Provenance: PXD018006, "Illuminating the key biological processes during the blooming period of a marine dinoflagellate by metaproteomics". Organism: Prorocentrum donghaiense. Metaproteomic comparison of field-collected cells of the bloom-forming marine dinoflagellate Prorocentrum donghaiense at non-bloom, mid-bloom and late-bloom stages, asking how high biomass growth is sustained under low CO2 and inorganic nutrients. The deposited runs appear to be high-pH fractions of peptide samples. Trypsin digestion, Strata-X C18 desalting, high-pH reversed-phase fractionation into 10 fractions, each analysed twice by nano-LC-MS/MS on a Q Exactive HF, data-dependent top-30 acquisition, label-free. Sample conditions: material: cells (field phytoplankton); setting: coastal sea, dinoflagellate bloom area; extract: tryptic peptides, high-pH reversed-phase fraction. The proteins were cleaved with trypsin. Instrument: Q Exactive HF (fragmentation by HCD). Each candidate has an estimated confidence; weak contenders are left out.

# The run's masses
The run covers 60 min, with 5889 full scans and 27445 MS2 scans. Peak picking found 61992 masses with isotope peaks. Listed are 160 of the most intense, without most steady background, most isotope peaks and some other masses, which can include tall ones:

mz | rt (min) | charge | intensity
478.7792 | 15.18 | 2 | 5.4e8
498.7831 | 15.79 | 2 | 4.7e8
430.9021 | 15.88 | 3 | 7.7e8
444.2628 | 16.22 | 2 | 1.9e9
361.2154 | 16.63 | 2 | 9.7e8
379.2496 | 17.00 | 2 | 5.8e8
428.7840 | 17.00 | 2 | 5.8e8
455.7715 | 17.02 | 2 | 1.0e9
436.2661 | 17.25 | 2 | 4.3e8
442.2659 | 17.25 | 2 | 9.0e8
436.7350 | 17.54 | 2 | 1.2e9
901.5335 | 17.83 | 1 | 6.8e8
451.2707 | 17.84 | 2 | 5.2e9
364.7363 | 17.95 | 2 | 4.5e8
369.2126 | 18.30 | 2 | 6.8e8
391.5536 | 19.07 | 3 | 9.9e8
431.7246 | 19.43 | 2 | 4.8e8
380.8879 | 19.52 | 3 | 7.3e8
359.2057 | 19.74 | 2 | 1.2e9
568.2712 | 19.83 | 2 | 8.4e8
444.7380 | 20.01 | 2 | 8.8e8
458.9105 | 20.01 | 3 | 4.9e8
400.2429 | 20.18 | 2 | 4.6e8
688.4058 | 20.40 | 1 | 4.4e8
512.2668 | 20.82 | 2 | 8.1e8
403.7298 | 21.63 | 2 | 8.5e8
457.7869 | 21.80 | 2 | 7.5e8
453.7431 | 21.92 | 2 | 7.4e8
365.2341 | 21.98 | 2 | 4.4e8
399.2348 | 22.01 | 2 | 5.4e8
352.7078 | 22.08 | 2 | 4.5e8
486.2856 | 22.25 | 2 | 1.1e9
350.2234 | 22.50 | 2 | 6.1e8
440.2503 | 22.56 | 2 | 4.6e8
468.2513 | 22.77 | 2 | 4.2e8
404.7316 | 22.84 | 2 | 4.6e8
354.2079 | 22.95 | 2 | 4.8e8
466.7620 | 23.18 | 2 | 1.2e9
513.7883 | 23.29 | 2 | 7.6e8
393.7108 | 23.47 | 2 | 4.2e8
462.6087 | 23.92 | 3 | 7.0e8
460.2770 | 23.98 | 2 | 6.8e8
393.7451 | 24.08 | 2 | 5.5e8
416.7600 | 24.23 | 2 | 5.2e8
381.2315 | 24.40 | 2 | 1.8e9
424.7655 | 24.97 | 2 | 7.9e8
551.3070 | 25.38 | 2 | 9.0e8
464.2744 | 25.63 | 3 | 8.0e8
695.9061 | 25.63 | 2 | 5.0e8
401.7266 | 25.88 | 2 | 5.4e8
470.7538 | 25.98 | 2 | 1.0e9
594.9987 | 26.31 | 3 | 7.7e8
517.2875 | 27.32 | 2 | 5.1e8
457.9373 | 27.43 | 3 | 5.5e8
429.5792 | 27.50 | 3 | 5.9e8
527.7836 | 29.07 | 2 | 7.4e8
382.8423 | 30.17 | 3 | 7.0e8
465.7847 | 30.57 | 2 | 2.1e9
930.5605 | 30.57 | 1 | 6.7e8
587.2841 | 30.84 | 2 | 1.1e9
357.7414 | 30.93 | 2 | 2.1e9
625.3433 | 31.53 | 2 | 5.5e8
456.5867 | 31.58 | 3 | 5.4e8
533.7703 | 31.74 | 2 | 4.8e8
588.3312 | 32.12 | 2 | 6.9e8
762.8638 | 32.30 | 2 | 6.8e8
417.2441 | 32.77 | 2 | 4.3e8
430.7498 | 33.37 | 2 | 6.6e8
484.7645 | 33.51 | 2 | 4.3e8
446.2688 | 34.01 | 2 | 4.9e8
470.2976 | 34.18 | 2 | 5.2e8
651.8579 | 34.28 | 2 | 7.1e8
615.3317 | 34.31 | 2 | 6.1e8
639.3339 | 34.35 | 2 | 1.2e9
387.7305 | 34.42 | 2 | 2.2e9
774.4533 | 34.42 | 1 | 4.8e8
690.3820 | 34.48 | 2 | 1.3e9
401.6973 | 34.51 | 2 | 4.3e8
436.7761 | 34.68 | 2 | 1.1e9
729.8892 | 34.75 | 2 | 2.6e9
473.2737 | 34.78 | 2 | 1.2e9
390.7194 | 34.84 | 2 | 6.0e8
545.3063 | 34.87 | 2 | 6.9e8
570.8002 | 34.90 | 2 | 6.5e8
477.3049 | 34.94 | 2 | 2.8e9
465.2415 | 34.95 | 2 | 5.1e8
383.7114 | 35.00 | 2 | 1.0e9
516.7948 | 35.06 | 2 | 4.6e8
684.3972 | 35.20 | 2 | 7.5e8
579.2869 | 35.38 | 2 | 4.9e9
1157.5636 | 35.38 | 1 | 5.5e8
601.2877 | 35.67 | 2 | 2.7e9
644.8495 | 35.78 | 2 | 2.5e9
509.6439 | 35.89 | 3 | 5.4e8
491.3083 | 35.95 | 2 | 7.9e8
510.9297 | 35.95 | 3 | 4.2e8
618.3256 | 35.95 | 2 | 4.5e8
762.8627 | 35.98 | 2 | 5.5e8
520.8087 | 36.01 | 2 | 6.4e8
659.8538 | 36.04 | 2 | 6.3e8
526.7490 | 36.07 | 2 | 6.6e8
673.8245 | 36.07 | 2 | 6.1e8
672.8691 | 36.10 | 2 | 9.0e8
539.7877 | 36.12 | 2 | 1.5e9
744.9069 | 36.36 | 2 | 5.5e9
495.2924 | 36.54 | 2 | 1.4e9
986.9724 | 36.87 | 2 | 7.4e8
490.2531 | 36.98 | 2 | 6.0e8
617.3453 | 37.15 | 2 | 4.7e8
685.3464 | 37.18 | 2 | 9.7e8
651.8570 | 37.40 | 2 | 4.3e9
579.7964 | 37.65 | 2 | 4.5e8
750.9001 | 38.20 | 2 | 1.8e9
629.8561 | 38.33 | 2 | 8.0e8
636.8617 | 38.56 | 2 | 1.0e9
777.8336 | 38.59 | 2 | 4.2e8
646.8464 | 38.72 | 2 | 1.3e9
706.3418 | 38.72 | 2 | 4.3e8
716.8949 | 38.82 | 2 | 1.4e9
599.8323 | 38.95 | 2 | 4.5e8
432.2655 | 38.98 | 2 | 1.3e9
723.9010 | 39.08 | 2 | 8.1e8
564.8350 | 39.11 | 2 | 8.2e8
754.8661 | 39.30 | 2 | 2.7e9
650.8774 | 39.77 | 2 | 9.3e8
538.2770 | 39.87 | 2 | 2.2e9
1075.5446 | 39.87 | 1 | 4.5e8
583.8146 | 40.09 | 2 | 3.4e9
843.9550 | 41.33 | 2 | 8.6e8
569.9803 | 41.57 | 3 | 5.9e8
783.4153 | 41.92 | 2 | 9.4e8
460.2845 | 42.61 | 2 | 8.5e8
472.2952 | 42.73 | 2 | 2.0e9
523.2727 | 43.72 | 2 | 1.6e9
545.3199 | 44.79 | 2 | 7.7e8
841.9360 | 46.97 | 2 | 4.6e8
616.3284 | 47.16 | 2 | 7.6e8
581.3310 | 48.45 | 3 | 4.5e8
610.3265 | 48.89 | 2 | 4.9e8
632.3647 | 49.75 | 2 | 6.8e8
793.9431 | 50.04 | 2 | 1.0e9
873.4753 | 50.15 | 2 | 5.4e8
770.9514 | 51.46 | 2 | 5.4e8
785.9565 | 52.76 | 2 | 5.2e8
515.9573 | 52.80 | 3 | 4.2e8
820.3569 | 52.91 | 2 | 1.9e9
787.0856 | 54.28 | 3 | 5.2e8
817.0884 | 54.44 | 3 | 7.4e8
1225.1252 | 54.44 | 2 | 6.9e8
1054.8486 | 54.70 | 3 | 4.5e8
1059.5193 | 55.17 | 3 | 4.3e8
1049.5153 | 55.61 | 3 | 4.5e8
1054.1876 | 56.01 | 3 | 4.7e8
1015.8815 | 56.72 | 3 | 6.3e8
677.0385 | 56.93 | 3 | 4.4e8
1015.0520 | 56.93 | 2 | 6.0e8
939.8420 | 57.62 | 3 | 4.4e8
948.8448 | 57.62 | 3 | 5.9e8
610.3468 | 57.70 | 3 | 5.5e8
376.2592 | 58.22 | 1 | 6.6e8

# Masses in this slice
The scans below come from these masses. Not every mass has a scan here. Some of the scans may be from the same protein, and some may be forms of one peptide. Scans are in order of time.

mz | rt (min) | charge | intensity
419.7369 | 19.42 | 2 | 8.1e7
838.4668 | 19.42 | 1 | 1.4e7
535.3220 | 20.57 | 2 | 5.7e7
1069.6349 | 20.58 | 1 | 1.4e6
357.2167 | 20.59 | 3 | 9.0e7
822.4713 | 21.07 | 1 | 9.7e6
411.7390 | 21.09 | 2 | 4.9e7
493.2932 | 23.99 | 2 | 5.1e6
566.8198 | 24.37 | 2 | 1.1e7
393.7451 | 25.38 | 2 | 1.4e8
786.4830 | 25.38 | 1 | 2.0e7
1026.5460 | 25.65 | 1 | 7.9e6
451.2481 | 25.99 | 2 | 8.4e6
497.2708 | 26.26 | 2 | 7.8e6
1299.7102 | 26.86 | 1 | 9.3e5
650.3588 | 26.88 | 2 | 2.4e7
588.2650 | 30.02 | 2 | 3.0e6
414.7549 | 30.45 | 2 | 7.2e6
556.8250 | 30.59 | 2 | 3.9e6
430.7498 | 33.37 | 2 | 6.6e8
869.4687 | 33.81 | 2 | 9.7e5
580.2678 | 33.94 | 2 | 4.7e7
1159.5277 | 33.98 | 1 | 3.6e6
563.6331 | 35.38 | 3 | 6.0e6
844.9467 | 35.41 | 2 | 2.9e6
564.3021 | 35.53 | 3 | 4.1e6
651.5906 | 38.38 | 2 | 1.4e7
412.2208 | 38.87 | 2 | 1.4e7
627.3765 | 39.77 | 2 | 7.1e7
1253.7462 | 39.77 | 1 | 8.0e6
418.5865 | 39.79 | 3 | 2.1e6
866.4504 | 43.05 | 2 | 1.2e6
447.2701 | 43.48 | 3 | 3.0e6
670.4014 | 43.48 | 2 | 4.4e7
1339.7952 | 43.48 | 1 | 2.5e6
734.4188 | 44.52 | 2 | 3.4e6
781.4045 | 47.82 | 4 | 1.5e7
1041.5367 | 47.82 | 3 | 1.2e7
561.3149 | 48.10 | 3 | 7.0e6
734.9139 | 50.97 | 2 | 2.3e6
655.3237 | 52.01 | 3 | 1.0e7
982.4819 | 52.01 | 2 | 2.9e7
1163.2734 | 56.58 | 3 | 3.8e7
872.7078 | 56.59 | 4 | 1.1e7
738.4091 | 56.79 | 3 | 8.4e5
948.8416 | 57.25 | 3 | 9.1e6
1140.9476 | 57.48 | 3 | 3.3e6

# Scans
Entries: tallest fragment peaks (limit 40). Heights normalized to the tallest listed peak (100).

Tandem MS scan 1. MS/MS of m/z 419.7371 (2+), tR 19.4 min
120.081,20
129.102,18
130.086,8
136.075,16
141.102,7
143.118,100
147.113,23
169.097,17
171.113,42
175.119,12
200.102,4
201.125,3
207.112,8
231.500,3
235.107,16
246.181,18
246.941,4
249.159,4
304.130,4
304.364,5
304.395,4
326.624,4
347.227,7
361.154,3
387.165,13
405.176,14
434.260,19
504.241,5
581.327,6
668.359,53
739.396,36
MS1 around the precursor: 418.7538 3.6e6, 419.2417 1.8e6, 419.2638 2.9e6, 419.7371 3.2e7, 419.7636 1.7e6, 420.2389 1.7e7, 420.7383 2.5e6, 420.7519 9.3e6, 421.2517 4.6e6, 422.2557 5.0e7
Peak identities: y1 +K at 147.11, y2 +V at 246.18, y3 +T at 347.23, y4 +S at 434.26, y5 +F at 581.33, y6 +S at 668.36, y7 +A at 739.40, b2 +VA at 171.11, y1-H2O at 129.10, y1-NH3 at 130.09, a2 at 143.12, internal SF-CO at 207.11, internal SF at 235.11, Imm-F at 120.08
Assignment: VASFSTVK [0.99]

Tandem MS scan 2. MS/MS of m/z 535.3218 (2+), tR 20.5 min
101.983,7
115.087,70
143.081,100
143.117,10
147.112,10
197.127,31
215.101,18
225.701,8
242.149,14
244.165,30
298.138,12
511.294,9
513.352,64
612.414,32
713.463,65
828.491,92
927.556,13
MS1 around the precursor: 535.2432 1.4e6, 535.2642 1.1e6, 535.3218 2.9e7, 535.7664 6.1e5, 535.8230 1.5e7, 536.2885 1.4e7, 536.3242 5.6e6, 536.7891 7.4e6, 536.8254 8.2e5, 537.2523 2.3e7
Peak identities: y1 +K at 147.11, y2 +P at 244.17, y4 +LR at 513.35, y5 +V at 612.41, y6 +T at 713.46, y7 +D at 828.49, y8 +V at 927.56, b2 +AA at 143.08, b3 +V at 242.15, a2 at 115.09, internal VD at 215.10
Assignment: AAVDTVLRPK [0.99]

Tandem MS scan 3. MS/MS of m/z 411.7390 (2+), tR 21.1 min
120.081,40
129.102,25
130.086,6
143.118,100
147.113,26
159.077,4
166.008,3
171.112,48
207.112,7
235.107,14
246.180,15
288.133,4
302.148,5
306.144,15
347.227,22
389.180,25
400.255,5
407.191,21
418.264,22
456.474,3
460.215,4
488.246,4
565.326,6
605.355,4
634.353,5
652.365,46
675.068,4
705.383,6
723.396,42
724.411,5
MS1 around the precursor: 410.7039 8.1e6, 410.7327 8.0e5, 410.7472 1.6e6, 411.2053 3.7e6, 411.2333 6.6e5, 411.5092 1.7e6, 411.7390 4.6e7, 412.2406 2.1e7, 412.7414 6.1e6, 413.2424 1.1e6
Peak identities: y1 +K at 147.11, y2 +V at 246.18, y3 +T at 347.23, y4 +A at 418.26, y5 +F at 565.33, y6 +S at 652.37, y7 +A at 723.40, b2 +VA at 171.11, y1-H2O at 129.10, y1-NH3 at 130.09, y4-H2O at 400.26, y6-H2O at 634.35, y7-H2O at 705.38, a2 at 143.12, internal AS at 159.08, internal SF-CO at 207.11, internal SF at 235.11, internal ASF-H2O at 288.13, internal ASF at 306.14, internal SFAT at 407.19, Imm-F at 120.08
Assignment: VASFATVK [0.99]

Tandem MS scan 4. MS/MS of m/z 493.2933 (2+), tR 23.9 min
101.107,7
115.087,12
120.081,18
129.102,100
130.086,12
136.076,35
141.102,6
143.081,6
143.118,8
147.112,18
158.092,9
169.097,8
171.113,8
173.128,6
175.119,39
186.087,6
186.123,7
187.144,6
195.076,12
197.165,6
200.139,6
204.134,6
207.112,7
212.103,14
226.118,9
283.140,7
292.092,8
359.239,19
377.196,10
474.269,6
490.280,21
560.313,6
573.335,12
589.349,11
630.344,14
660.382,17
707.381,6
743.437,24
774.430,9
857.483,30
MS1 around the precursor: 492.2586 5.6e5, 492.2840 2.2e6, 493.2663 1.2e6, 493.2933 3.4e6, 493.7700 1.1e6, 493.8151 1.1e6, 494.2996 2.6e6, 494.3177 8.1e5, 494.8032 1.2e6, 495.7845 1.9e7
Peak identities: y1 +R at 175.12, y3 +AL at 359.24, y4 +D at 474.27, y5 +V at 573.34, y7 +GL at 743.44, y8 +N at 857.48, y1-NH3 at 158.09, b2-NH3 at 226.12, b3-NH3 at 283.14, a1 at 101.11
Assignment: KNGLVDALR [0.99]

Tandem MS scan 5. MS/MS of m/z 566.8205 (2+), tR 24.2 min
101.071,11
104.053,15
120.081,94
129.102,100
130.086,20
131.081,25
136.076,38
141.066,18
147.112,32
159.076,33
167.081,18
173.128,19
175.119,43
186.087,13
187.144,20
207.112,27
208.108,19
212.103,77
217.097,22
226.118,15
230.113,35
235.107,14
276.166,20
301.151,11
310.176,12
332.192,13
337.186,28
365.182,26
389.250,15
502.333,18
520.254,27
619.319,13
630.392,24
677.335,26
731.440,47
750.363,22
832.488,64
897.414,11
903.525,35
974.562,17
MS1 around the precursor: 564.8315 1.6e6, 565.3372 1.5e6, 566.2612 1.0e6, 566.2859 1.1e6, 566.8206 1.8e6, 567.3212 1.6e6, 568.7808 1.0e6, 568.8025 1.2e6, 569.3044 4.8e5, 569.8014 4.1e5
Peak identities: y1 +R at 175.12, y2 +T at 276.17, y3 +L at 389.25, y4 +L at 502.33, y5 +Q at 630.39, y6 +T at 731.44, y7 +T at 832.49, y8 +A at 903.53, y9 +A at 974.56, b2 +AS at 159.08, b3 +A at 230.11, b4 +A at 301.15, b2-H2O at 141.07, b3-H2O at 212.10, a2 at 131.08, Imm-Q at 101.07
Assignment: ASAATTQLLTR [0.99]

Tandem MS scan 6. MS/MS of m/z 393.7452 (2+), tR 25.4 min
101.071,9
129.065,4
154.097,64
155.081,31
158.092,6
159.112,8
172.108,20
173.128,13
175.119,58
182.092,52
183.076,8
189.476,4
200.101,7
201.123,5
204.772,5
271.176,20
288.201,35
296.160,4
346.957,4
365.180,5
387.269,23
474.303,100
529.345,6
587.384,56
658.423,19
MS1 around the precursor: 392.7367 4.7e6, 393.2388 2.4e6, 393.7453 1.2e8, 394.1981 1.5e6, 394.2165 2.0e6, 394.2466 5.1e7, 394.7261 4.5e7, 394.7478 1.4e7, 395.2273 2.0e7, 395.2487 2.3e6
Peak identities: y1 +R at 175.12, y2 +L at 288.20, y3 +V at 387.27, y4 +S at 474.30, y5 +L at 587.38, y6 +A at 658.42, b2 +QA at 200.10, y1-NH3 at 158.09, y2-NH3 at 271.18, b2-H2O at 182.09, b2-NH3 at 183.08, b3-NH3 at 296.16, a1 at 101.07, a2 at 172.11, internal LS-CO at 173.13, internal LS at 201.12
Assignment: QALSVLR [0.99]

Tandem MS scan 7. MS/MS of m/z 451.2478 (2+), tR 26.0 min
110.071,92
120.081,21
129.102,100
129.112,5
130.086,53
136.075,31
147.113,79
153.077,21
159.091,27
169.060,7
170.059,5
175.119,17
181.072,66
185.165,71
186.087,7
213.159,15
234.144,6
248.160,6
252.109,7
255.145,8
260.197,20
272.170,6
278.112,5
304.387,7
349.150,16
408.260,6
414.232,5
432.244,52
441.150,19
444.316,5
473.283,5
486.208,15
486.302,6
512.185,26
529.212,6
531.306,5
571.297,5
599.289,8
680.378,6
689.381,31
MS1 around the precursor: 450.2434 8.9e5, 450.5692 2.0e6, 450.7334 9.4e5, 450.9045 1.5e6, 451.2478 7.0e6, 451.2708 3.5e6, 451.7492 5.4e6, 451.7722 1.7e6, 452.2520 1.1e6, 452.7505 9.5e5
Peak identities: y1 +K at 147.11, y2 +L at 260.20, y4 +AL at 444.32, b1 +[Carbamyl]-H at 181.07, b4 +NYA at 529.21, y1-H2O at 129.10, y1-NH3 at 130.09, b3-NH3 at 441.15, b4-NH3 at 512.19, a1 at 153.08, internal NY at 278.11, internal NYA at 349.15, Imm-H at 110.07, Imm-Y at 136.08
Assignment: [Carbamyl]-HNYALLK [0.90]

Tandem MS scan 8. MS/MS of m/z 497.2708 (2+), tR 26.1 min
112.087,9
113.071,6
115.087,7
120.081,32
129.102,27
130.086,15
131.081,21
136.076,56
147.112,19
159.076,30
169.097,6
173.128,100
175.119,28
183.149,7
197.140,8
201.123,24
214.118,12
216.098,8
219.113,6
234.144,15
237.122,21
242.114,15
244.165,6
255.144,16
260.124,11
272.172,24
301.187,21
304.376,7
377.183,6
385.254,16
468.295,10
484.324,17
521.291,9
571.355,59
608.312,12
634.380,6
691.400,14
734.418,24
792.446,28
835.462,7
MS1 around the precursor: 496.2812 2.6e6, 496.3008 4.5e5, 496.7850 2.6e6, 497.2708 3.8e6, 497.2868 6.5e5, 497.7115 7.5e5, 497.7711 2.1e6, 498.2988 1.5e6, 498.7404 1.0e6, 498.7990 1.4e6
Peak identities: y1 +R at 175.12, y2 +P at 272.17, y3 +I at 385.25, y4 +V at 484.32, y5 +S at 571.36, y6 +Y at 734.42, y7 +T at 835.46, b2 +TG at 159.08, b3 +T at 260.12, y2-NH3 at 255.14, b3-H2O at 242.11, a2 at 131.08, Imm-R-NH3 at 112.09, Imm-Y at 136.08
Assignment: TGTYSVIPR [0.99]

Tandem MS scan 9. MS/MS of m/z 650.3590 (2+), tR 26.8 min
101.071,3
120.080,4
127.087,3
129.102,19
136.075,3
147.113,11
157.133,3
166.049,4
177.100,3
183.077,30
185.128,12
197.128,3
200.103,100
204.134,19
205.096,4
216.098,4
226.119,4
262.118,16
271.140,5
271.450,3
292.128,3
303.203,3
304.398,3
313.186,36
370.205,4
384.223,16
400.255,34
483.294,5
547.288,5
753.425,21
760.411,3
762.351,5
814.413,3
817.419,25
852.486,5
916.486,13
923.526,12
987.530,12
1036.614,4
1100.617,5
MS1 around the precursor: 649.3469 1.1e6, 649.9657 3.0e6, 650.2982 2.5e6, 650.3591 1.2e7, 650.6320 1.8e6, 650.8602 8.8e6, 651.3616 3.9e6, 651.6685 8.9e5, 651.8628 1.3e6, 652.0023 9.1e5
Peak identities: y1 +K at 147.11, y2 +G at 204.13, y3 +V at 303.20, y4 +P at 400.26, y5 +M[Oxidation] at 547.29, y7 +NV at 760.41, y8 +G at 817.42, y9 +V at 916.49, y10 +A at 987.53, y11 +L at 1100.62, b2 +AQ at 200.10, b3 +L at 313.19, b4 +A at 384.22, b5 +V at 483.29, b8 +GNV at 753.43, y1-H2O at 129.10, y10-CH4SO at 923.53, y11-CH4SO at 1036.61, b2-NH3 at 183.08, internal LA-CO at 157.13, internal LA at 185.13, internal PV at 197.13, internal VGN at 271.14, internal VGNV at 370.21, Imm-Q at 101.07
Assignment: AQLAVGNVM[Oxidation]PVGK [0.99]

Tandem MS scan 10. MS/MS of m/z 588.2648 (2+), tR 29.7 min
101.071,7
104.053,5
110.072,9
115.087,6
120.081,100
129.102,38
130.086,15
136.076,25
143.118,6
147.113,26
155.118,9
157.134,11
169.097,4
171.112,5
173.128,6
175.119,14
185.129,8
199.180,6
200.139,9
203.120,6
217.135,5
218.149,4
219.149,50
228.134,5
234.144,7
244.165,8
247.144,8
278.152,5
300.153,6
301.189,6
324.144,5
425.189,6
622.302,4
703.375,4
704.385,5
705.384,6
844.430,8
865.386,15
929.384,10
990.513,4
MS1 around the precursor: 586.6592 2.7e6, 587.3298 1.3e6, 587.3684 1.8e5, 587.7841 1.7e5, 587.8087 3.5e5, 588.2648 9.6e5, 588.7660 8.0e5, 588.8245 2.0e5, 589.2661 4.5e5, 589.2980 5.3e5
Peak identities: y1 +K at 147.11, y2 +M at 278.15, y3 +M[Oxidation] at 425.19, y7 at 929.38, b2 +FV at 247.14, y1-H2O at 129.10, y1-NH3 at 130.09, y5-CH4SO at 622.30, y7-CH4SO at 865.39, a2 at 219.15, Imm-Q at 101.07, Imm-M at 104.05, Imm-F at 120.08
Assignment: FVDQNFM[Oxidation]MK [0.90]; alternatively FVDQNFMM[Oxidation]K [0.05]
Localization is not certain.

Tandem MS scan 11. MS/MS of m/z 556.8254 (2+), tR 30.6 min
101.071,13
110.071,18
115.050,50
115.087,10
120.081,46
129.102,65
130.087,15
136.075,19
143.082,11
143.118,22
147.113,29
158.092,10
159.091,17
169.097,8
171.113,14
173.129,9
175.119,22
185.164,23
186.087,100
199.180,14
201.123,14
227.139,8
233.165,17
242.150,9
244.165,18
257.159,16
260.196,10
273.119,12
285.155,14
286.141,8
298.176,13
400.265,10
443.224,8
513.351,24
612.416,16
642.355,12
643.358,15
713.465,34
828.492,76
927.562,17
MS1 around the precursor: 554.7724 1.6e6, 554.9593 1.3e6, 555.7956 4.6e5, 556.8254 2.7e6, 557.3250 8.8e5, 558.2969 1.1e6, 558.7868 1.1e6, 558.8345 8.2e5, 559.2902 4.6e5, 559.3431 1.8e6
Compared with scan 2, this peptide measures about 43.01 Da heavier. The peaks in common include that scan's y1, y2, y4, y5, y6, y7 and y8. Shifted by that mass: that scan's b2 to 186.09, b3 to 285.16.
Peak identities: y1 +K at 147.11, y2 +P at 244.17, y3 +R at 400.27, y4 +L at 513.35, y5 +V at 612.42, y6 +T at 713.47, y7 +D at 828.49, y8 +V at 927.56, b1 +[Carbamyl]-A at 115.05, b2 +A at 186.09, b3 +V at 285.16, y1-H2O at 129.10, y1-NH3 at 130.09, y2-NH3 at 227.14, a2 at 158.09, a3 at 257.16, internal AV-CO at 143.12, internal AV at 171.11, internal TV-CO at 173.13, internal TV at 201.12, internal AVD at 286.14
Assignment: [Carbamyl]-AAVDTVLRPK [0.90]

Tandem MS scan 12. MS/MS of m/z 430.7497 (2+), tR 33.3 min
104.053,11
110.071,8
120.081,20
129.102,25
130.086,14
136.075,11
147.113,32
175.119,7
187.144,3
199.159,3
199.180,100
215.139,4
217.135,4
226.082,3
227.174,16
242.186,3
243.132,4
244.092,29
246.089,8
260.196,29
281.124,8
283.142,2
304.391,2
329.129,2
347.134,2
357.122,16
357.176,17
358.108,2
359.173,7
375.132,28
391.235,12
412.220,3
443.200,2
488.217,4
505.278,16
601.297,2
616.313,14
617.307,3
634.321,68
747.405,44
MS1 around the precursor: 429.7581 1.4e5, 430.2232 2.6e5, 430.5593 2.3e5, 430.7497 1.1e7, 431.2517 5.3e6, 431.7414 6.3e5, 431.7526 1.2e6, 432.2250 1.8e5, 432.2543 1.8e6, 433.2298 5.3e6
Peak identities: -
Assignment: no reliable match

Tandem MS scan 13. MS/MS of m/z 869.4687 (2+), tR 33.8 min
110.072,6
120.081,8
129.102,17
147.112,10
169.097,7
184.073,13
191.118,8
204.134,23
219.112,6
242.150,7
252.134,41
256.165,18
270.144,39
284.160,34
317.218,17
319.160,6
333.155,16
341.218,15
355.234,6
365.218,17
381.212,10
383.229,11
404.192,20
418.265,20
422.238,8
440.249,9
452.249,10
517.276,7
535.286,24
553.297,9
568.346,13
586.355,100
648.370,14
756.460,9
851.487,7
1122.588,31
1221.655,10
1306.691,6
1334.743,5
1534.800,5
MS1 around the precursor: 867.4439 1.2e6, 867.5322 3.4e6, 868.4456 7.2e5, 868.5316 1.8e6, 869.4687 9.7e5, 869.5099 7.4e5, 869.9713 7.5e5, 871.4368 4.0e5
Peak identities: y1 +K at 147.11, y2 +G at 204.13, y3 +D at 319.16, y10 at 1122.59, y11 +V at 1221.66, y12 +L at 1334.74, b2 +AF at 219.11, b3 +N at 333.16, b4 +A at 404.19, b5 +L at 517.28, b12 at 1306.69, b14 +ID at 1534.80, y1-H2O at 129.10, b8-H2O at 851.49, a2 at 191.12, Imm-F at 120.08
Assignment: AFNALVPRPPQDIDGK [0.99]

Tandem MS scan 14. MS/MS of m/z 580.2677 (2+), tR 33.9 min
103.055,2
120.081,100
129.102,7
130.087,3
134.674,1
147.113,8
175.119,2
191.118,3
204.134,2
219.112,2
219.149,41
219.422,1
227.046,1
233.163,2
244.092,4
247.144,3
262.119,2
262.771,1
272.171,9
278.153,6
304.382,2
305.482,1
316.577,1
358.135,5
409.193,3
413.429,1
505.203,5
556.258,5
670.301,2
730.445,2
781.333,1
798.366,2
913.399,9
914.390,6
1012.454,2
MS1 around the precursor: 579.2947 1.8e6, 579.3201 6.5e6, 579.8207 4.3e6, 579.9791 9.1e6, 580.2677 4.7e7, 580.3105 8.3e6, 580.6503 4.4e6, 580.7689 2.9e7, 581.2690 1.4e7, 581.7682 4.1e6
Against scan 10, the neutral mass is about 15.99 Da lighter. Shared peaks include scan 10's b2, y1 and y2. Shifted by that mass: scan 10's y3 to 409.19, y7 to 913.40.
Peak identities: y1 +K at 147.11, y2 +M at 278.15, y3 +M at 409.19, y4 +F at 556.26, y5 +N at 670.30, y6 +Q at 798.37, y7 +D at 913.40, y8 +V at 1012.45, b2 +FV at 247.14, y1-H2O at 129.10, y1-NH3 at 130.09, y6-NH3 at 781.33, a2 at 219.15, internal DQ at 244.09, internal NF at 262.12, internal DQN at 358.14, internal DQNF at 505.20, Imm-F at 120.08
Assignment: FVDQNFMMK [0.99]

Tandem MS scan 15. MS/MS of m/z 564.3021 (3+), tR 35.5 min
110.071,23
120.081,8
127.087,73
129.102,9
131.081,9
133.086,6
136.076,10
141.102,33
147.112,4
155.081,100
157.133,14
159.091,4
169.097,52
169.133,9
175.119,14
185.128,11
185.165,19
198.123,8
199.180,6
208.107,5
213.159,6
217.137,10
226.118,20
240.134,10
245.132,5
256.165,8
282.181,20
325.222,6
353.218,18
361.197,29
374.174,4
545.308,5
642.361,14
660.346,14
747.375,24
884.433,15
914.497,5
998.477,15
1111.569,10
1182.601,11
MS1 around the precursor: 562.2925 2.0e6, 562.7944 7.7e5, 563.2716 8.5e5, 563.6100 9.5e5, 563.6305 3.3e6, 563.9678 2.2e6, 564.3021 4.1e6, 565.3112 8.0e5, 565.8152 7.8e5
Peak identities: y1 +R at 175.12, y2 +W at 361.20, y5 +GLE at 660.35, y6 +S at 747.38, y7 +H at 884.43, y8 +N at 998.48, y9 +L at 1111.57, y10 +A at 1182.60, b2 +GP at 155.08, b3 +A at 226.12, b3-H2O at 208.11, a2 at 127.09, a3 at 198.12, internal PA-CO at 141.10, internal AI-CO at 157.13, internal PA at 169.10, internal AI at 185.13, internal APA at 240.13, internal AIA at 256.17, internal PAI at 282.18, internal APAI at 353.22, Imm-H at 110.07, Imm-W at 159.09
Assignment: GPAPAIALNHSGLEWR isolated at M+2 [0.99]

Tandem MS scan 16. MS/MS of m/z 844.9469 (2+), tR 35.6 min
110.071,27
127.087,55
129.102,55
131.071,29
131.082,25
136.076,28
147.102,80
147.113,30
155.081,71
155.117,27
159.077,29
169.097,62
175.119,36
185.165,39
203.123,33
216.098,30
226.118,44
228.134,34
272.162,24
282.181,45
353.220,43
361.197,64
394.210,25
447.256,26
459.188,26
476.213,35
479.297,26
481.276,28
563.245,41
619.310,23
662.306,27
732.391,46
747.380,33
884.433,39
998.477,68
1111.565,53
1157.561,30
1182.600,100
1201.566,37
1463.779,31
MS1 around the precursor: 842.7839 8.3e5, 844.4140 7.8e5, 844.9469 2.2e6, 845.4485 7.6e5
Peak identities: y1 +R at 175.12, y2 +W at 361.20, y6 at 747.38, y7 +H at 884.43, y8 +N at 998.48, y9 +L at 1111.57, y10 +A at 1182.60, y13 +PAI at 1463.78, y13^2 at 732.39, b2 +GP at 155.08, b3 +A at 226.12, b5 +PA at 394.21, a2 at 127.09, internal PA at 169.10, internal LN at 228.13, internal PAI at 282.18, internal APAI at 353.22, Imm-H at 110.07
Assignment: GPAPAIALNHSGLEWR [0.99]

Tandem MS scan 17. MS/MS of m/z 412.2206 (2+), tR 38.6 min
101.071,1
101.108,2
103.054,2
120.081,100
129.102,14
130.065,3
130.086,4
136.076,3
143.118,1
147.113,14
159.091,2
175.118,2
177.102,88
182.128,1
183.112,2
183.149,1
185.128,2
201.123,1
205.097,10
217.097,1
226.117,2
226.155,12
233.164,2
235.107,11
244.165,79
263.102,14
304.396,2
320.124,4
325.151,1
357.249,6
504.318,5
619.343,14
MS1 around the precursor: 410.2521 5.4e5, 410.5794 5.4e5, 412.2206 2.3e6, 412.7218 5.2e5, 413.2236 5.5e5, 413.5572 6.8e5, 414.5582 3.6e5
Peak identities: y1 +K at 147.11, y2 +P at 244.17, y3 +L at 357.25, y4 +F at 504.32, y5 +D at 619.34, b2 +GF at 205.10, b3 +D at 320.12, y1-H2O at 129.10, y1-NH3 at 130.09, y2-H2O at 226.16, a2 at 177.10, internal FD-CO at 235.11, internal FD at 263.10, Imm-K at 101.11, Imm-F at 120.08
Assignment: GFDFLPK [0.99]

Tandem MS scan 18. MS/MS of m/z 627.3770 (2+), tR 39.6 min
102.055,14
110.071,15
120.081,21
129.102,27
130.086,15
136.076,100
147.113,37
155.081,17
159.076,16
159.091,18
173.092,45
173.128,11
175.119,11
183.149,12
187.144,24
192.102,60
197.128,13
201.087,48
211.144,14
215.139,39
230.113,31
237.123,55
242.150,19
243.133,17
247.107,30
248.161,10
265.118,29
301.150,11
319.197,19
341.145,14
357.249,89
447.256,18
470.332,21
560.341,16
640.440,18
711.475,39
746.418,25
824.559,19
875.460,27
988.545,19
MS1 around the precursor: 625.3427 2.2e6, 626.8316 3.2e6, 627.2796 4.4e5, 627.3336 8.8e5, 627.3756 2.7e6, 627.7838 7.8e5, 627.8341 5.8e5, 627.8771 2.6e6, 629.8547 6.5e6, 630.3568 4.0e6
Peak identities: y1 +K at 147.11, y3 +PL at 357.25, y4 +L at 470.33, y6 +AV at 640.44, y7 +A at 711.48, y8 +I at 824.56, b2 +AE at 201.09, y1-H2O at 129.10, y1-NH3 at 130.09, b4-H2O at 341.15, a2 at 173.09, internal TGA at 230.11, internal GAI at 242.15, Imm-E at 102.06
Assignment: AETGAIAAVLPLK [0.99]

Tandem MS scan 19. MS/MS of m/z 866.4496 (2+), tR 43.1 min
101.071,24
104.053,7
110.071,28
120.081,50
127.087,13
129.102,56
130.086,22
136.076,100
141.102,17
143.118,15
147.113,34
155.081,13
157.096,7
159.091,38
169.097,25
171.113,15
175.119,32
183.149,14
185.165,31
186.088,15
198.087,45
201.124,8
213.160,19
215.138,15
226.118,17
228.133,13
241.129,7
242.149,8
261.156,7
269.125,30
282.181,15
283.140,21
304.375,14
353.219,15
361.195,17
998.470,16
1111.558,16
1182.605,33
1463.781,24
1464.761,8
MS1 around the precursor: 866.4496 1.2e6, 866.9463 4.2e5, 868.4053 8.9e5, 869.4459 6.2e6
Peak identities: y1 +R at 175.12, y2 +W at 361.20, y8 at 998.47, y9 +L at 1111.56, y10 +A at 1182.61, y13 +PAI at 1463.78, b2 +[Carbamyl]-GP at 198.09, b3 +A at 269.13, a3 at 241.13, internal PAI at 282.18, internal APAI at 353.22, Imm-H at 110.07, Imm-W at 159.09
Assignment: [Carbamyl]-GPAPAIALNHSGLEWR [0.25]

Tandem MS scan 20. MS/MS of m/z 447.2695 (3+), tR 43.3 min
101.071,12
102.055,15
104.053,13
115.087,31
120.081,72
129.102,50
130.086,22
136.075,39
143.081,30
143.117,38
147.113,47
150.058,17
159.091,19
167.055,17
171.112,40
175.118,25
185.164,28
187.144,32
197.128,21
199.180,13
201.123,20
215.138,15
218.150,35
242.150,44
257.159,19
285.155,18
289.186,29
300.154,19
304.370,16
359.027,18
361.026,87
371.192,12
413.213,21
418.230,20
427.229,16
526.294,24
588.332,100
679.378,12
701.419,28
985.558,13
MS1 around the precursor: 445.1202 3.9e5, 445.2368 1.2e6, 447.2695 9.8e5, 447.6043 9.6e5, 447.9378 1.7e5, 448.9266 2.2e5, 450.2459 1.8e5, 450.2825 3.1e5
Peak identities: y1 +K at 147.11, y2 +A at 218.15, y3 +A at 289.19, y4 +E at 418.23, y6 +GL at 588.33, y7 +L at 701.42, y11 at 985.56, b2 +AA at 143.08, b3 +V at 242.15, b7 at 526.29, y1-H2O at 129.10, y1-NH3 at 130.09, y2-NH3 at 201.12, a2 at 115.09, internal AV-CO at 143.12, internal AV at 171.11, internal IGGG at 285.16, internal GLE at 300.15, internal GLEA at 371.19, Imm-E at 102.06
Assignment: AAVIGGGLLGLEAAK [0.99]

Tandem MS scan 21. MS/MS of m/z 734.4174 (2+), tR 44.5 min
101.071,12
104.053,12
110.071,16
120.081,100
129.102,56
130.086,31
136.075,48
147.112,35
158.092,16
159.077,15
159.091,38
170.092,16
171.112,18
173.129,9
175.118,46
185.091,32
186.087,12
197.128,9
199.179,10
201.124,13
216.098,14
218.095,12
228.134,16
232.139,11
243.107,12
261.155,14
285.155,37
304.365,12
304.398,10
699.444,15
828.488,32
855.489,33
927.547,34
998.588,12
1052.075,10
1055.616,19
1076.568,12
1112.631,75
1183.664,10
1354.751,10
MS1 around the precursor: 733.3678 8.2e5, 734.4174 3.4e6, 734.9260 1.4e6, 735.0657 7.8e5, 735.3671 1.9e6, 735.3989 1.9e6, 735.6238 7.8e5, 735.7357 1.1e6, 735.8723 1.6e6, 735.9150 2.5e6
Peak identities: y1 +R at 175.12, y6 at 699.44, y7 +E at 828.49, y8 +V at 927.55, y9 +A at 998.59, y10 +G at 1055.62, y11 +G at 1112.63, y12 +A at 1183.66, y14 +GN at 1354.75, b2 +IG at 171.11, b3 +N at 285.16, y1-NH3 at 158.09, internal AGG at 186.09, internal GAV at 228.13, internal GNA at 243.11
Assignment: IGNAGGAVENLLLAR [0.99]

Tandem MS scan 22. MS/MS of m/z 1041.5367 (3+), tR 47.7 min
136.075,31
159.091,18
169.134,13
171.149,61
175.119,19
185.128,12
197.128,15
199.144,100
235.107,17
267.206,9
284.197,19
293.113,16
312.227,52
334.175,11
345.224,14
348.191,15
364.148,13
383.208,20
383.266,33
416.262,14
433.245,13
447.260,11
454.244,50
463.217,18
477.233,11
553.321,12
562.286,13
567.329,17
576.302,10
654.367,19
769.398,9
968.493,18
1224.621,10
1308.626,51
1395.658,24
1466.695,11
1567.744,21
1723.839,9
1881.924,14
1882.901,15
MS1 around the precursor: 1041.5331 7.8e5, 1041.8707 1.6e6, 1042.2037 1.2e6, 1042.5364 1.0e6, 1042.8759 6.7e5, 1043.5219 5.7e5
Peak identities: y1 +R at 175.12, y3 +GI at 345.22, y4 +A at 416.26, y5 +H at 553.32, y6 +T at 654.37, y7 +D at 769.40, y9 +AQ at 968.49, y12 +PQD at 1308.63, y13 +S at 1395.66, y14 +A at 1466.70, y15 +T at 1567.74, y17 +GV at 1723.84, y24^2 at 1224.62, b2 +VV at 199.14, b3 +I at 312.23, b4 +A at 383.27, a2 at 171.15, internal PV-CO at 169.13, internal IA at 185.13, internal PV at 197.13, internal AY at 235.11, internal VIA at 284.20, internal YE at 293.11, internal IAY at 348.19, internal AYE at 364.15, internal PVW at 383.21, internal VIAY at 447.26, internal PVWA at 454.24, internal IAYE at 477.23, internal PVWAI at 567.33, Imm-Y at 136.08, Imm-W at 159.09
Assignment: VVIAYEPVWAIGTGVTASPQDAQDTHAGIR [0.99]

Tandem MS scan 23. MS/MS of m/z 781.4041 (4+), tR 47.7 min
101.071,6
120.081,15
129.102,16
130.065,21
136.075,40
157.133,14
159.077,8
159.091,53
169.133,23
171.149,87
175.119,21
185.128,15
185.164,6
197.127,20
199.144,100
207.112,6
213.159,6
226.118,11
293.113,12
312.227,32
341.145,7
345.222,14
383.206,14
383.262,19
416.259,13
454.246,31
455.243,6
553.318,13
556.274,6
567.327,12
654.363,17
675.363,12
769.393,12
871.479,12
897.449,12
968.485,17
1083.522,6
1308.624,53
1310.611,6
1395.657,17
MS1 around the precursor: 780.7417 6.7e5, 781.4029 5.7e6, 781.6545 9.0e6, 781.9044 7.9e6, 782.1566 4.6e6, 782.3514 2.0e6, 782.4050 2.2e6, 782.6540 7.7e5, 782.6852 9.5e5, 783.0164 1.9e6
The same neutral mass as scan 22, in a different charge state and at about the same time. Shared peaks include that scan's y3, y4, y5, y6, y7, y9, y12 and y13.
Peak identities: y1 +R at 175.12, y3 +GI at 345.22, y4 +A at 416.26, y5 +H at 553.32, y6 +T at 654.36, y7 +D at 769.39, y8 +Q at 897.45, y9 +A at 968.49, y10 +D at 1083.52, y12 +PQ at 1308.62, y13 +S at 1395.66, y16^3 +VTA at 556.27, b2 +VV at 199.14, b3 +I at 312.23, b4 +A at 383.26, b6 +YE at 675.36, b8 +PV at 871.48, a2 at 171.15, internal IA-CO at 157.13, internal GT at 159.08, internal PV-CO at 169.13, internal IA at 185.13, internal VI-CO at 185.16, internal PV at 197.13, internal VI at 213.16, internal PQ at 226.12, internal YE at 293.11, internal PQD at 341.15, internal PVW at 383.21, internal PVWA at 454.25, internal PVWAI at 567.33, Imm-Q at 101.07, Imm-Y at 136.08, Imm-W at 159.09
Assignment: VVIAYEPVWAIGTGVTASPQDAQDTHAGIR [0.99]

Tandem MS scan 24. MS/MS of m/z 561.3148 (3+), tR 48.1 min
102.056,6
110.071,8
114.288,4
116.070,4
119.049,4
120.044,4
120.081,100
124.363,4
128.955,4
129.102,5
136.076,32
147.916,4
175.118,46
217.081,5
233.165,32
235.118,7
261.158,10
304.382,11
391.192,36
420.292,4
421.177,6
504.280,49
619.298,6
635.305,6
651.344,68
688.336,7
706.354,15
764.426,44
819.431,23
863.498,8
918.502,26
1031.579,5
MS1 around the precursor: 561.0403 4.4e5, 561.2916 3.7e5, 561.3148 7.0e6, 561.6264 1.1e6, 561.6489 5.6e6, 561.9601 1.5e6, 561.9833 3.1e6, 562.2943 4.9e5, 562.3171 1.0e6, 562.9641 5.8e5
Peak identities: y1 +R at 175.12, y3 +SE at 391.19, y4 +L at 504.28, y5 +F at 651.34, y6 +L at 764.43, y7 +V at 863.50, b7 at 706.35, b8 +L at 819.43, b9 +V at 918.50, b10 +L at 1031.58, b7-H2O at 688.34, internal DT at 217.08, internal LF-CO at 233.17, internal PH at 235.12, internal LF at 261.16, Imm-E at 102.06, Imm-H at 110.07, Imm-F at 120.08
Assignment: IAPHADTLVLFLSER [0.99]

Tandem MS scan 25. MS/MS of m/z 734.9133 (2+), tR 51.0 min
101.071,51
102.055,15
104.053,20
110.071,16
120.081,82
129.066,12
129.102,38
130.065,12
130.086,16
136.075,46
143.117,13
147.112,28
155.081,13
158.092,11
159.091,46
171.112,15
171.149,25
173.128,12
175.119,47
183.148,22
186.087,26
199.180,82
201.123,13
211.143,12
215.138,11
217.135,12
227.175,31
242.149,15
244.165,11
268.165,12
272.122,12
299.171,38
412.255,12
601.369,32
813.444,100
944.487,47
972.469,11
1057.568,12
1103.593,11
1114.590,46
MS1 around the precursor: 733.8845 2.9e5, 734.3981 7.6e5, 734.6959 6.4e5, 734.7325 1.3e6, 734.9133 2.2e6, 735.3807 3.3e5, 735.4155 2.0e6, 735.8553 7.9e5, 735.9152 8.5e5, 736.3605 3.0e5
Peak identities: y1 +R at 175.12, y5 at 601.37, y7 +PD at 813.44, y8 +M at 944.49, y9 +L at 1057.57, y10 +G at 1114.59, b2 +LL at 227.18, b4 +QG at 412.26, y1-NH3 at 158.09, a2 at 199.18, internal GL-CO at 143.12, internal GL at 171.11, internal QG at 186.09, internal LQ at 242.15, internal LQG at 299.17, Imm-Q at 101.07, Imm-E at 102.06, Imm-M at 104.05
Assignment: LLQGLMPDALLER [0.99]

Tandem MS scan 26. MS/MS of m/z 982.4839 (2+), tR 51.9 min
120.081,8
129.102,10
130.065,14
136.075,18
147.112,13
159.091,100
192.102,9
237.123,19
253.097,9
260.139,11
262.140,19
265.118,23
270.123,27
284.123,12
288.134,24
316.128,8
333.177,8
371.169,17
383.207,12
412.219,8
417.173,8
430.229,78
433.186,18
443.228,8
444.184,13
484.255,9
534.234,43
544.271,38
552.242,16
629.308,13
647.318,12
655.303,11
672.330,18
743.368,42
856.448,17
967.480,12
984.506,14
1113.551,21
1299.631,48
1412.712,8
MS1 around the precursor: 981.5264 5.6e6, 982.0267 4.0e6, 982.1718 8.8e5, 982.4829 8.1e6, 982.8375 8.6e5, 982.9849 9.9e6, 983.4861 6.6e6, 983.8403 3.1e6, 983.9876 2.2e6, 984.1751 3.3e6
Peak identities: y1 +K at 147.11, y2 +D at 262.14, y3 +A at 333.18, y4 +P at 430.23, y5 +N at 544.27, y6 +Q at 672.33, y7 +A at 743.37, y8 +I at 856.45, y9 +Q at 984.51, y10 +E at 1113.55, y11 +W at 1299.63, y12 +I at 1412.71, b2 +YT at 265.12, b4 +WT at 552.24, y1-H2O at 129.10, y4-H2O at 412.22, y6-NH3 at 655.30, y9-NH3 at 967.48, b3-H2O at 433.19, b4-H2O at 534.23, b5-H2O at 647.32, a2 at 237.12, internal TW-CO at 260.14, internal TW-H2O at 270.12, internal PAD at 284.12, internal TW at 288.13, internal WE at 316.13, internal WEQ at 444.18, Imm-Y at 136.08, Imm-W at 159.09
Assignment: YTWTIWEQIAQNPADK [0.99]

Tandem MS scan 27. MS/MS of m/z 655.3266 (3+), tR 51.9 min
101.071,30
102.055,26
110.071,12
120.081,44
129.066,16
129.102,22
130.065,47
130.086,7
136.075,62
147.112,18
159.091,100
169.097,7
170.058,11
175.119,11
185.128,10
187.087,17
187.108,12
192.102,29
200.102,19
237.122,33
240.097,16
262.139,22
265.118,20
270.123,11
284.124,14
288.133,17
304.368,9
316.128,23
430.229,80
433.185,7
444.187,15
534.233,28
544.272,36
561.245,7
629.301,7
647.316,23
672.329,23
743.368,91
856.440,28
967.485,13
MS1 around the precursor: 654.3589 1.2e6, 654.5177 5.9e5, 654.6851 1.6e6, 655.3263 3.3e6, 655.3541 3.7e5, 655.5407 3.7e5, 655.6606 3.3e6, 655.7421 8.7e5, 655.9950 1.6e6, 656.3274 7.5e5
Same neutral mass as scan 26, at another charge and at about the same time. Recurring here: that scan's b2, y1, y2, y4, y5, y6 and y7.
Peak identities: y1 +K at 147.11, y2 +D at 262.14, y4 +PA at 430.23, y5 +N at 544.27, y6 +Q at 672.33, y7 +A at 743.37, b2 +YT at 265.12, y1-H2O at 129.10, y1-NH3 at 130.09, y9-NH3 at 967.49, b3-H2O at 433.19, b4-H2O at 534.23, b5-H2O at 647.32, a2 at 237.12, internal PA at 169.10, internal IA at 185.13, internal AQ at 200.10, internal TW-H2O at 270.12, internal PAD at 284.12, internal TW at 288.13, internal WE at 316.13, internal WEQ at 444.19, Imm-Q at 101.07, Imm-E at 102.06, Imm-Y at 136.08, Imm-W at 159.09
Assignment: YTWTIWEQIAQNPADK [0.90]

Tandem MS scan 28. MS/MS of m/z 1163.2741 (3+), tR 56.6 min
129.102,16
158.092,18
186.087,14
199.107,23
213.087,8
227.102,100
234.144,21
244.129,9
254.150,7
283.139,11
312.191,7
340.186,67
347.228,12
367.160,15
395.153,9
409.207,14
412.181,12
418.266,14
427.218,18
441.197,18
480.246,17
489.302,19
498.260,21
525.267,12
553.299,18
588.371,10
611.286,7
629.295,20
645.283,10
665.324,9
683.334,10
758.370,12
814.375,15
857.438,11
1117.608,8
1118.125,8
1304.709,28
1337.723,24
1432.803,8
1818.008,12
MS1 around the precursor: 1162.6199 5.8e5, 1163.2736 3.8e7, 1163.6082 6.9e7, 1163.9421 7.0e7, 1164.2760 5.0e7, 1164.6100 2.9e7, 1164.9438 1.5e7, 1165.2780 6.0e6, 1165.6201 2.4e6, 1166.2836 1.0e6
Peak identities: y2 +SK at 234.14, y3 +I at 347.23, y4 +A at 418.27, y5 +A at 489.30, y6 +V at 588.37, b2 +NA at 186.09, b3 +P at 283.14, b4 +E at 412.18, b5 +L at 525.27, b7 +SA at 683.33, b8 +M at 814.38, y1-H2O at 129.10, b4-NH3 at 395.15, b7-H2O at 665.32, a2 at 158.09, internal PEL at 340.19, internal PELS at 427.22, internal PDID at 441.20, internal PELSAM at 629.30, internal PDIDGF at 645.28
Assignment: NAPELSAMPDIDGFLVGGASLKPEFVEIVAAISK isolated at M+2 [0.90]

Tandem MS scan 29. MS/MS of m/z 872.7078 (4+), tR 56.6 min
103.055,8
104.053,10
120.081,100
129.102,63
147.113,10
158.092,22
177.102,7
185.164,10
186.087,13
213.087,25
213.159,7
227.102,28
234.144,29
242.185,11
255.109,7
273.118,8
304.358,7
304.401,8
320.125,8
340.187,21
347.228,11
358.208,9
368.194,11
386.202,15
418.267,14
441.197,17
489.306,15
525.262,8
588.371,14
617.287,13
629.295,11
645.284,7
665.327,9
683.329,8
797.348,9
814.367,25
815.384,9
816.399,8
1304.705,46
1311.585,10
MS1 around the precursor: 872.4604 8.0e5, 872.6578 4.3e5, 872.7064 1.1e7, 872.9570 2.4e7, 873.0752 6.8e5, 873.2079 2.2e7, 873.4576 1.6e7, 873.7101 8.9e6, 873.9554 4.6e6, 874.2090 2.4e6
Peak identities: y1 +K at 147.11, y2 +S at 234.14, y3 +I at 347.23, y4 +A at 418.27, y5 +A at 489.31, y6 +V at 588.37, b2 +NA at 186.09, b5 +PEL at 525.26, b7 +SA at 683.33, b8 +M at 814.37, b13 at 1311.59, y1-H2O at 129.10, b7-H2O at 665.33, b8-NH3 at 797.35, a2 at 158.09, internal LV-CO at 185.16, internal PD at 213.09, internal LV at 213.16, internal PE at 227.10, internal LK at 242.19, internal GGAS at 273.12, internal DGF at 320.13, internal PEL at 340.19, internal PDID at 441.20, internal PELSAM at 629.30, internal PDIDGF at 645.28, Imm-M at 104.05, Imm-F at 120.08
Assignment: NAPELSAMPDIDGFLVGGASLKPEFVEIVAAISK isolated at M+2 [0.90]

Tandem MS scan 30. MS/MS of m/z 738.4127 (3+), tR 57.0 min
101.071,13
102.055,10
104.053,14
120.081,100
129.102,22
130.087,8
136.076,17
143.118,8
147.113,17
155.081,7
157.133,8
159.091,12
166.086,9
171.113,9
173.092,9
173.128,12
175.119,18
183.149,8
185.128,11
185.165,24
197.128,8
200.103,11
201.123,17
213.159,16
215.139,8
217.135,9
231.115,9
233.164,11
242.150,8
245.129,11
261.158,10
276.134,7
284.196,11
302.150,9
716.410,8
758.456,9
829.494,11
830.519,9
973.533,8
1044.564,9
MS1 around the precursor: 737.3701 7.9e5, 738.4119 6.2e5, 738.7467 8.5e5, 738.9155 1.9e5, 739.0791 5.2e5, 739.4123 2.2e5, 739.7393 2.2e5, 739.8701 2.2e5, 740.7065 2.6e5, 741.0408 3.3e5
Peak identities: y1 +R at 175.12, y7 at 758.46, y8 +A at 829.49, b2 +GL at 171.11, a2 at 143.12, Imm-Q at 101.07, Imm-E at 102.06
Assignment: GLK[Carbamyl]EALAILSDETAASLLQAR [0.20]; alternatively [Carbamyl]-GLKEALAILSDETAASLLQAR [0.10]
Localization is not certain.

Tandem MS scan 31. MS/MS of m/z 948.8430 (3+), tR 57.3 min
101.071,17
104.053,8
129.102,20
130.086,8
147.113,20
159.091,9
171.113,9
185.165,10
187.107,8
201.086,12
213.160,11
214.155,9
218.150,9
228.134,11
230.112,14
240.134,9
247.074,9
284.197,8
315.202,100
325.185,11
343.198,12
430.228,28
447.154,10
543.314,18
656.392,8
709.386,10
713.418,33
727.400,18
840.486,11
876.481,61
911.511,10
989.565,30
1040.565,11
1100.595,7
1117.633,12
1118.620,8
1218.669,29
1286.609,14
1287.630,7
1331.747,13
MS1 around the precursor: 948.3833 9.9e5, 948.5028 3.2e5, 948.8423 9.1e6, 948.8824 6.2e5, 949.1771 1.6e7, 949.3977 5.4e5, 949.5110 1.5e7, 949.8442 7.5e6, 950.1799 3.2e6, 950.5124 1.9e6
Peak identities: -
Assignment: no reliable match

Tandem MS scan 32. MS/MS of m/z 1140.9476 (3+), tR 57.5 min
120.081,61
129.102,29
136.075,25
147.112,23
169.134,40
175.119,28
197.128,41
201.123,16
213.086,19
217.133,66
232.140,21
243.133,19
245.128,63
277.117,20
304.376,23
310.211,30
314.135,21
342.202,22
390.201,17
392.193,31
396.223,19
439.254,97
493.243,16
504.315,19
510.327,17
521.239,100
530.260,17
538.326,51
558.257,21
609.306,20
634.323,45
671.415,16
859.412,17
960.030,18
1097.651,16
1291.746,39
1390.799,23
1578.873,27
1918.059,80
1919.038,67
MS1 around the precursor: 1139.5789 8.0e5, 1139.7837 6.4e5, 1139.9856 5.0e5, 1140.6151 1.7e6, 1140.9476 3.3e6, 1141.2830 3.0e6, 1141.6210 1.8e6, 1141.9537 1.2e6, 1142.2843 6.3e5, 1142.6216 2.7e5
Peak identities: y1 +R at 175.12, y2 +G at 232.14, y6 at 671.42, y10 at 1097.65, y12 +GH at 1291.75, y13 +V at 1390.80, y15 +GM at 1578.87, y18 +PEL at 1918.06, b2-H2O at 213.09, b3-H2O at 314.14, b5-H2O at 558.26, internal LPV at 310.21, internal VLE at 342.20, internal FEL at 390.20, internal PFF at 392.19, internal ELPV at 439.25, internal TPFF at 493.24, internal PFFE at 521.24, internal PFFEL at 634.32, Imm-F at 120.08
Assignment: ETTPFFELPVLEVPELGMVGHELAILNLVGR isolated at M+1 [0.90]

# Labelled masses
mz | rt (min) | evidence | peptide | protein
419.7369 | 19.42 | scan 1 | VASFSTVK | Uncharacterized protein (A0ABN9Y8D1)
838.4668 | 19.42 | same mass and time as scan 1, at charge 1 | VASFSTVK | Uncharacterized protein (A0ABN9Y8D1)
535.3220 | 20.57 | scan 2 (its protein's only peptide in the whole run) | AAVDTVLRPK | PCI domain-containing protein (A0ABN9S512) (rests on one peptide)
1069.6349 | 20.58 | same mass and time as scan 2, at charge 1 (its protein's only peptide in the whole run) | AAVDTVLRPK | PCI domain-containing protein (A0ABN9S512) (rests on one peptide)
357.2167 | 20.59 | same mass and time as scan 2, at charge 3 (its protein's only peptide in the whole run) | AAVDTVLRPK | PCI domain-containing protein (A0ABN9S512) (rests on one peptide)
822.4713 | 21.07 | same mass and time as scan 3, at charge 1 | VASFATVK | a variant or close relative of Uncharacterized protein (A0ABN9Y8D1)
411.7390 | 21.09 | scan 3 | VASFATVK | a variant or close relative of Uncharacterized protein (A0ABN9Y8D1)
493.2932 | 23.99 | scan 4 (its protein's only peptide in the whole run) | KNGLVDALR | FAD-binding domain-containing protein (A0ABN9YGY2) (rests on one peptide)
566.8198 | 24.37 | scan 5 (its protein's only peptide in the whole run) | ASAATTQLLTR | Uncharacterized protein (A0ABN9T6X6) (rests on one peptide)
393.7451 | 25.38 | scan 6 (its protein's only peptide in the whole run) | QALSVLR | Pentatricopeptide repeat-containing protein, chloroplastic (A0ABN9RJQ3) (rests on one peptide)
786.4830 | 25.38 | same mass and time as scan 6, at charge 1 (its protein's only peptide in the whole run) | QALSVLR | Pentatricopeptide repeat-containing protein, chloroplastic (A0ABN9RJQ3) (rests on one peptide)
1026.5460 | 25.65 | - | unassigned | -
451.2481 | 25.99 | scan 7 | [Carbamyl]-HNYALLK | Uncharacterized protein (A0ABN9TN49)
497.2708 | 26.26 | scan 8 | TGTYSVIPR | Pyridine nucleotide-disulfide oxidoreductase domain-containing protein 1 (A0ABN9WJ34)
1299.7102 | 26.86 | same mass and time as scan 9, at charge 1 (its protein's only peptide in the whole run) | AQLAVGNVM[Oxidation]PVGK | Ribosomal protein L2 C-terminal domain-containing protein (A0ABN9VT28) (rests on one peptide)
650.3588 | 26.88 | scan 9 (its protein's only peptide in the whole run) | AQLAVGNVM[Oxidation]PVGK | Ribosomal protein L2 C-terminal domain-containing protein (A0ABN9VT28) (rests on one peptide)
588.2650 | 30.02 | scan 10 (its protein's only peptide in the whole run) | FVDQNFM[Oxidation]MK (site uncertain) | Protein kinase domain-containing protein (A0ABN9R574) (rests on one peptide)
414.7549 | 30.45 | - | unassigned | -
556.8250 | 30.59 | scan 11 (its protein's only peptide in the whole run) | [Carbamyl]-AAVDTVLRPK | PCI domain-containing protein (A0ABN9S512) (rests on one peptide)
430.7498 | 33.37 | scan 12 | unassigned | -
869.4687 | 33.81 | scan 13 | AFNALVPRPPQDIDGK | ATPTG10-like domain-containing protein (A0ABN9WNQ5)
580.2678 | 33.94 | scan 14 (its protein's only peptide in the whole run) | FVDQNFMMK | Protein kinase domain-containing protein (A0ABN9R574) (rests on one peptide)
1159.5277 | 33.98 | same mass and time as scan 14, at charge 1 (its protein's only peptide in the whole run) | FVDQNFMMK | Protein kinase domain-containing protein (A0ABN9R574) (rests on one peptide)
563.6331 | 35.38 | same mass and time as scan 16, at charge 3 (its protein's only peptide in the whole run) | GPAPAIALNHSGLEWR | GST N-terminal domain-containing protein (A0ABN9QKN9) (rests on one peptide)
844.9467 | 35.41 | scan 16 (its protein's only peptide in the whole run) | GPAPAIALNHSGLEWR | GST N-terminal domain-containing protein (A0ABN9QKN9) (rests on one peptide)
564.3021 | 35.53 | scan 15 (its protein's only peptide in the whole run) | GPAPAIALNHSGLEWR isolated at M+2 | GST N-terminal domain-containing protein (A0ABN9QKN9) (rests on one peptide)
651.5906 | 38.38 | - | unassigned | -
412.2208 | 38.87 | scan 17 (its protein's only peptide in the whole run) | GFDFLPK | Coronin (A0ABN9UXK7) (rests on one peptide)
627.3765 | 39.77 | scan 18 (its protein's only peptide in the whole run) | AETGAIAAVLPLK | histidine--tRNA ligase (A0ABN9X0T0) (rests on one peptide)
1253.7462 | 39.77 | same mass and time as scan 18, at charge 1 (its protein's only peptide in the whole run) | AETGAIAAVLPLK | histidine--tRNA ligase (A0ABN9X0T0) (rests on one peptide)
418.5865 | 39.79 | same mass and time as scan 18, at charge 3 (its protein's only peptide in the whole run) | AETGAIAAVLPLK | histidine--tRNA ligase (A0ABN9X0T0) (rests on one peptide)
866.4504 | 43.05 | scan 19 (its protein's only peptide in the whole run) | [Carbamyl]-GPAPAIALNHSGLEWR (only a guess) | GST N-terminal domain-containing protein (A0ABN9QKN9), if the peptide is right (rests on one peptide)
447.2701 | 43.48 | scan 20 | AAVIGGGLLGLEAAK | Pyridine nucleotide-disulfide oxidoreductase domain-containing protein 1 (A0ABN9WJ34)
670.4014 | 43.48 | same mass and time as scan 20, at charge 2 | AAVIGGGLLGLEAAK | Pyridine nucleotide-disulfide oxidoreductase domain-containing protein 1 (A0ABN9WJ34)
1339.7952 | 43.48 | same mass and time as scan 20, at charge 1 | AAVIGGGLLGLEAAK | Pyridine nucleotide-disulfide oxidoreductase domain-containing protein 1 (A0ABN9WJ34)
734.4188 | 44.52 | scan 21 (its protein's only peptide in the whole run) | IGNAGGAVENLLLAR | ATP citrate synthase (A0ABN9TF19) (rests on one peptide)
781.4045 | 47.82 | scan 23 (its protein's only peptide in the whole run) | VVIAYEPVWAIGTGVTASPQDAQDTHAGIR | Triosephosphate isomerase (A0ABN9UF40) (rests on one peptide)
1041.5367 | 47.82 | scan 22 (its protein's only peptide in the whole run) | VVIAYEPVWAIGTGVTASPQDAQDTHAGIR | Triosephosphate isomerase (A0ABN9UF40) (rests on one peptide)
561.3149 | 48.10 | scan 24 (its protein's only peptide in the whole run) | IAPHADTLVLFLSER | Prolyl 4-hydroxylase alpha subunit Fe(2+) 2OG dioxygenase domain-containing protein (A0ABN9VUU2) (rests on one peptide)
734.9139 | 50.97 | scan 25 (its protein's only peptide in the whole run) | LLQGLMPDALLER | Uncharacterized protein (A0ABN9U790) (rests on one peptide)
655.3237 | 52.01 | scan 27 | YTWTIWEQIAQNPADK | a variant or close relative of Uncharacterized protein (A0ABN9Y8D1)
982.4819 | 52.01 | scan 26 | YTWTIWEQIAQNPADK | a variant or close relative of Uncharacterized protein (A0ABN9Y8D1)
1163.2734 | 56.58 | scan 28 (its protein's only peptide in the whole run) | NAPELSAMPDIDGFLVGGASLKPEFVEIVAAISK isolated at M+2 | Triosephosphate isomerase (A0ABN9UF40) (rests on one peptide)
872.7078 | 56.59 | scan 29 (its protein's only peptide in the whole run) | NAPELSAMPDIDGFLVGGASLKPEFVEIVAAISK isolated at M+2 | Triosephosphate isomerase (A0ABN9UF40) (rests on one peptide)
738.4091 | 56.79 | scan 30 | GLK[Carbamyl]EALAILSDETAASLLQAR (only a guess) | Uncharacterized protein (A0ABN9TN49), if the peptide is right
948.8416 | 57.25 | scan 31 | unassigned | -
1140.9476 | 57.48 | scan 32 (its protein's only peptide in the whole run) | ETTPFFELPVLEVPELGMVGHELAILNLVGR isolated at M+1 | GST C-terminal domain-containing protein (A0ABN9PQX9) (rests on one peptide)

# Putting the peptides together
- Scans 1, 3, 26 and 27: 3 peptides of Uncharacterized protein (PCOR1329_LOCUS83446, A0ABN9Y8D1, Prorocentrum cordatum) or of its close relatives.
- Scans 8 and 20: 2 peptides of Pyridine nucleotide-disulfide oxidoreductase domain-containing protein 1 (PCOR1329_LOCUS66732, A0ABN9WJ34, Prorocentrum cordatum). These scans cover residues 173-187 and 1095-1103 of its 1550 residues.
- Scans 22, 23, 28 and 29: 2 peptides of Triosephosphate isomerase (PCOR1329_LOCUS47733, A0ABN9UF40, Prorocentrum cordatum). These scans cover residues 164-193 and 220-253 of its 257 residues.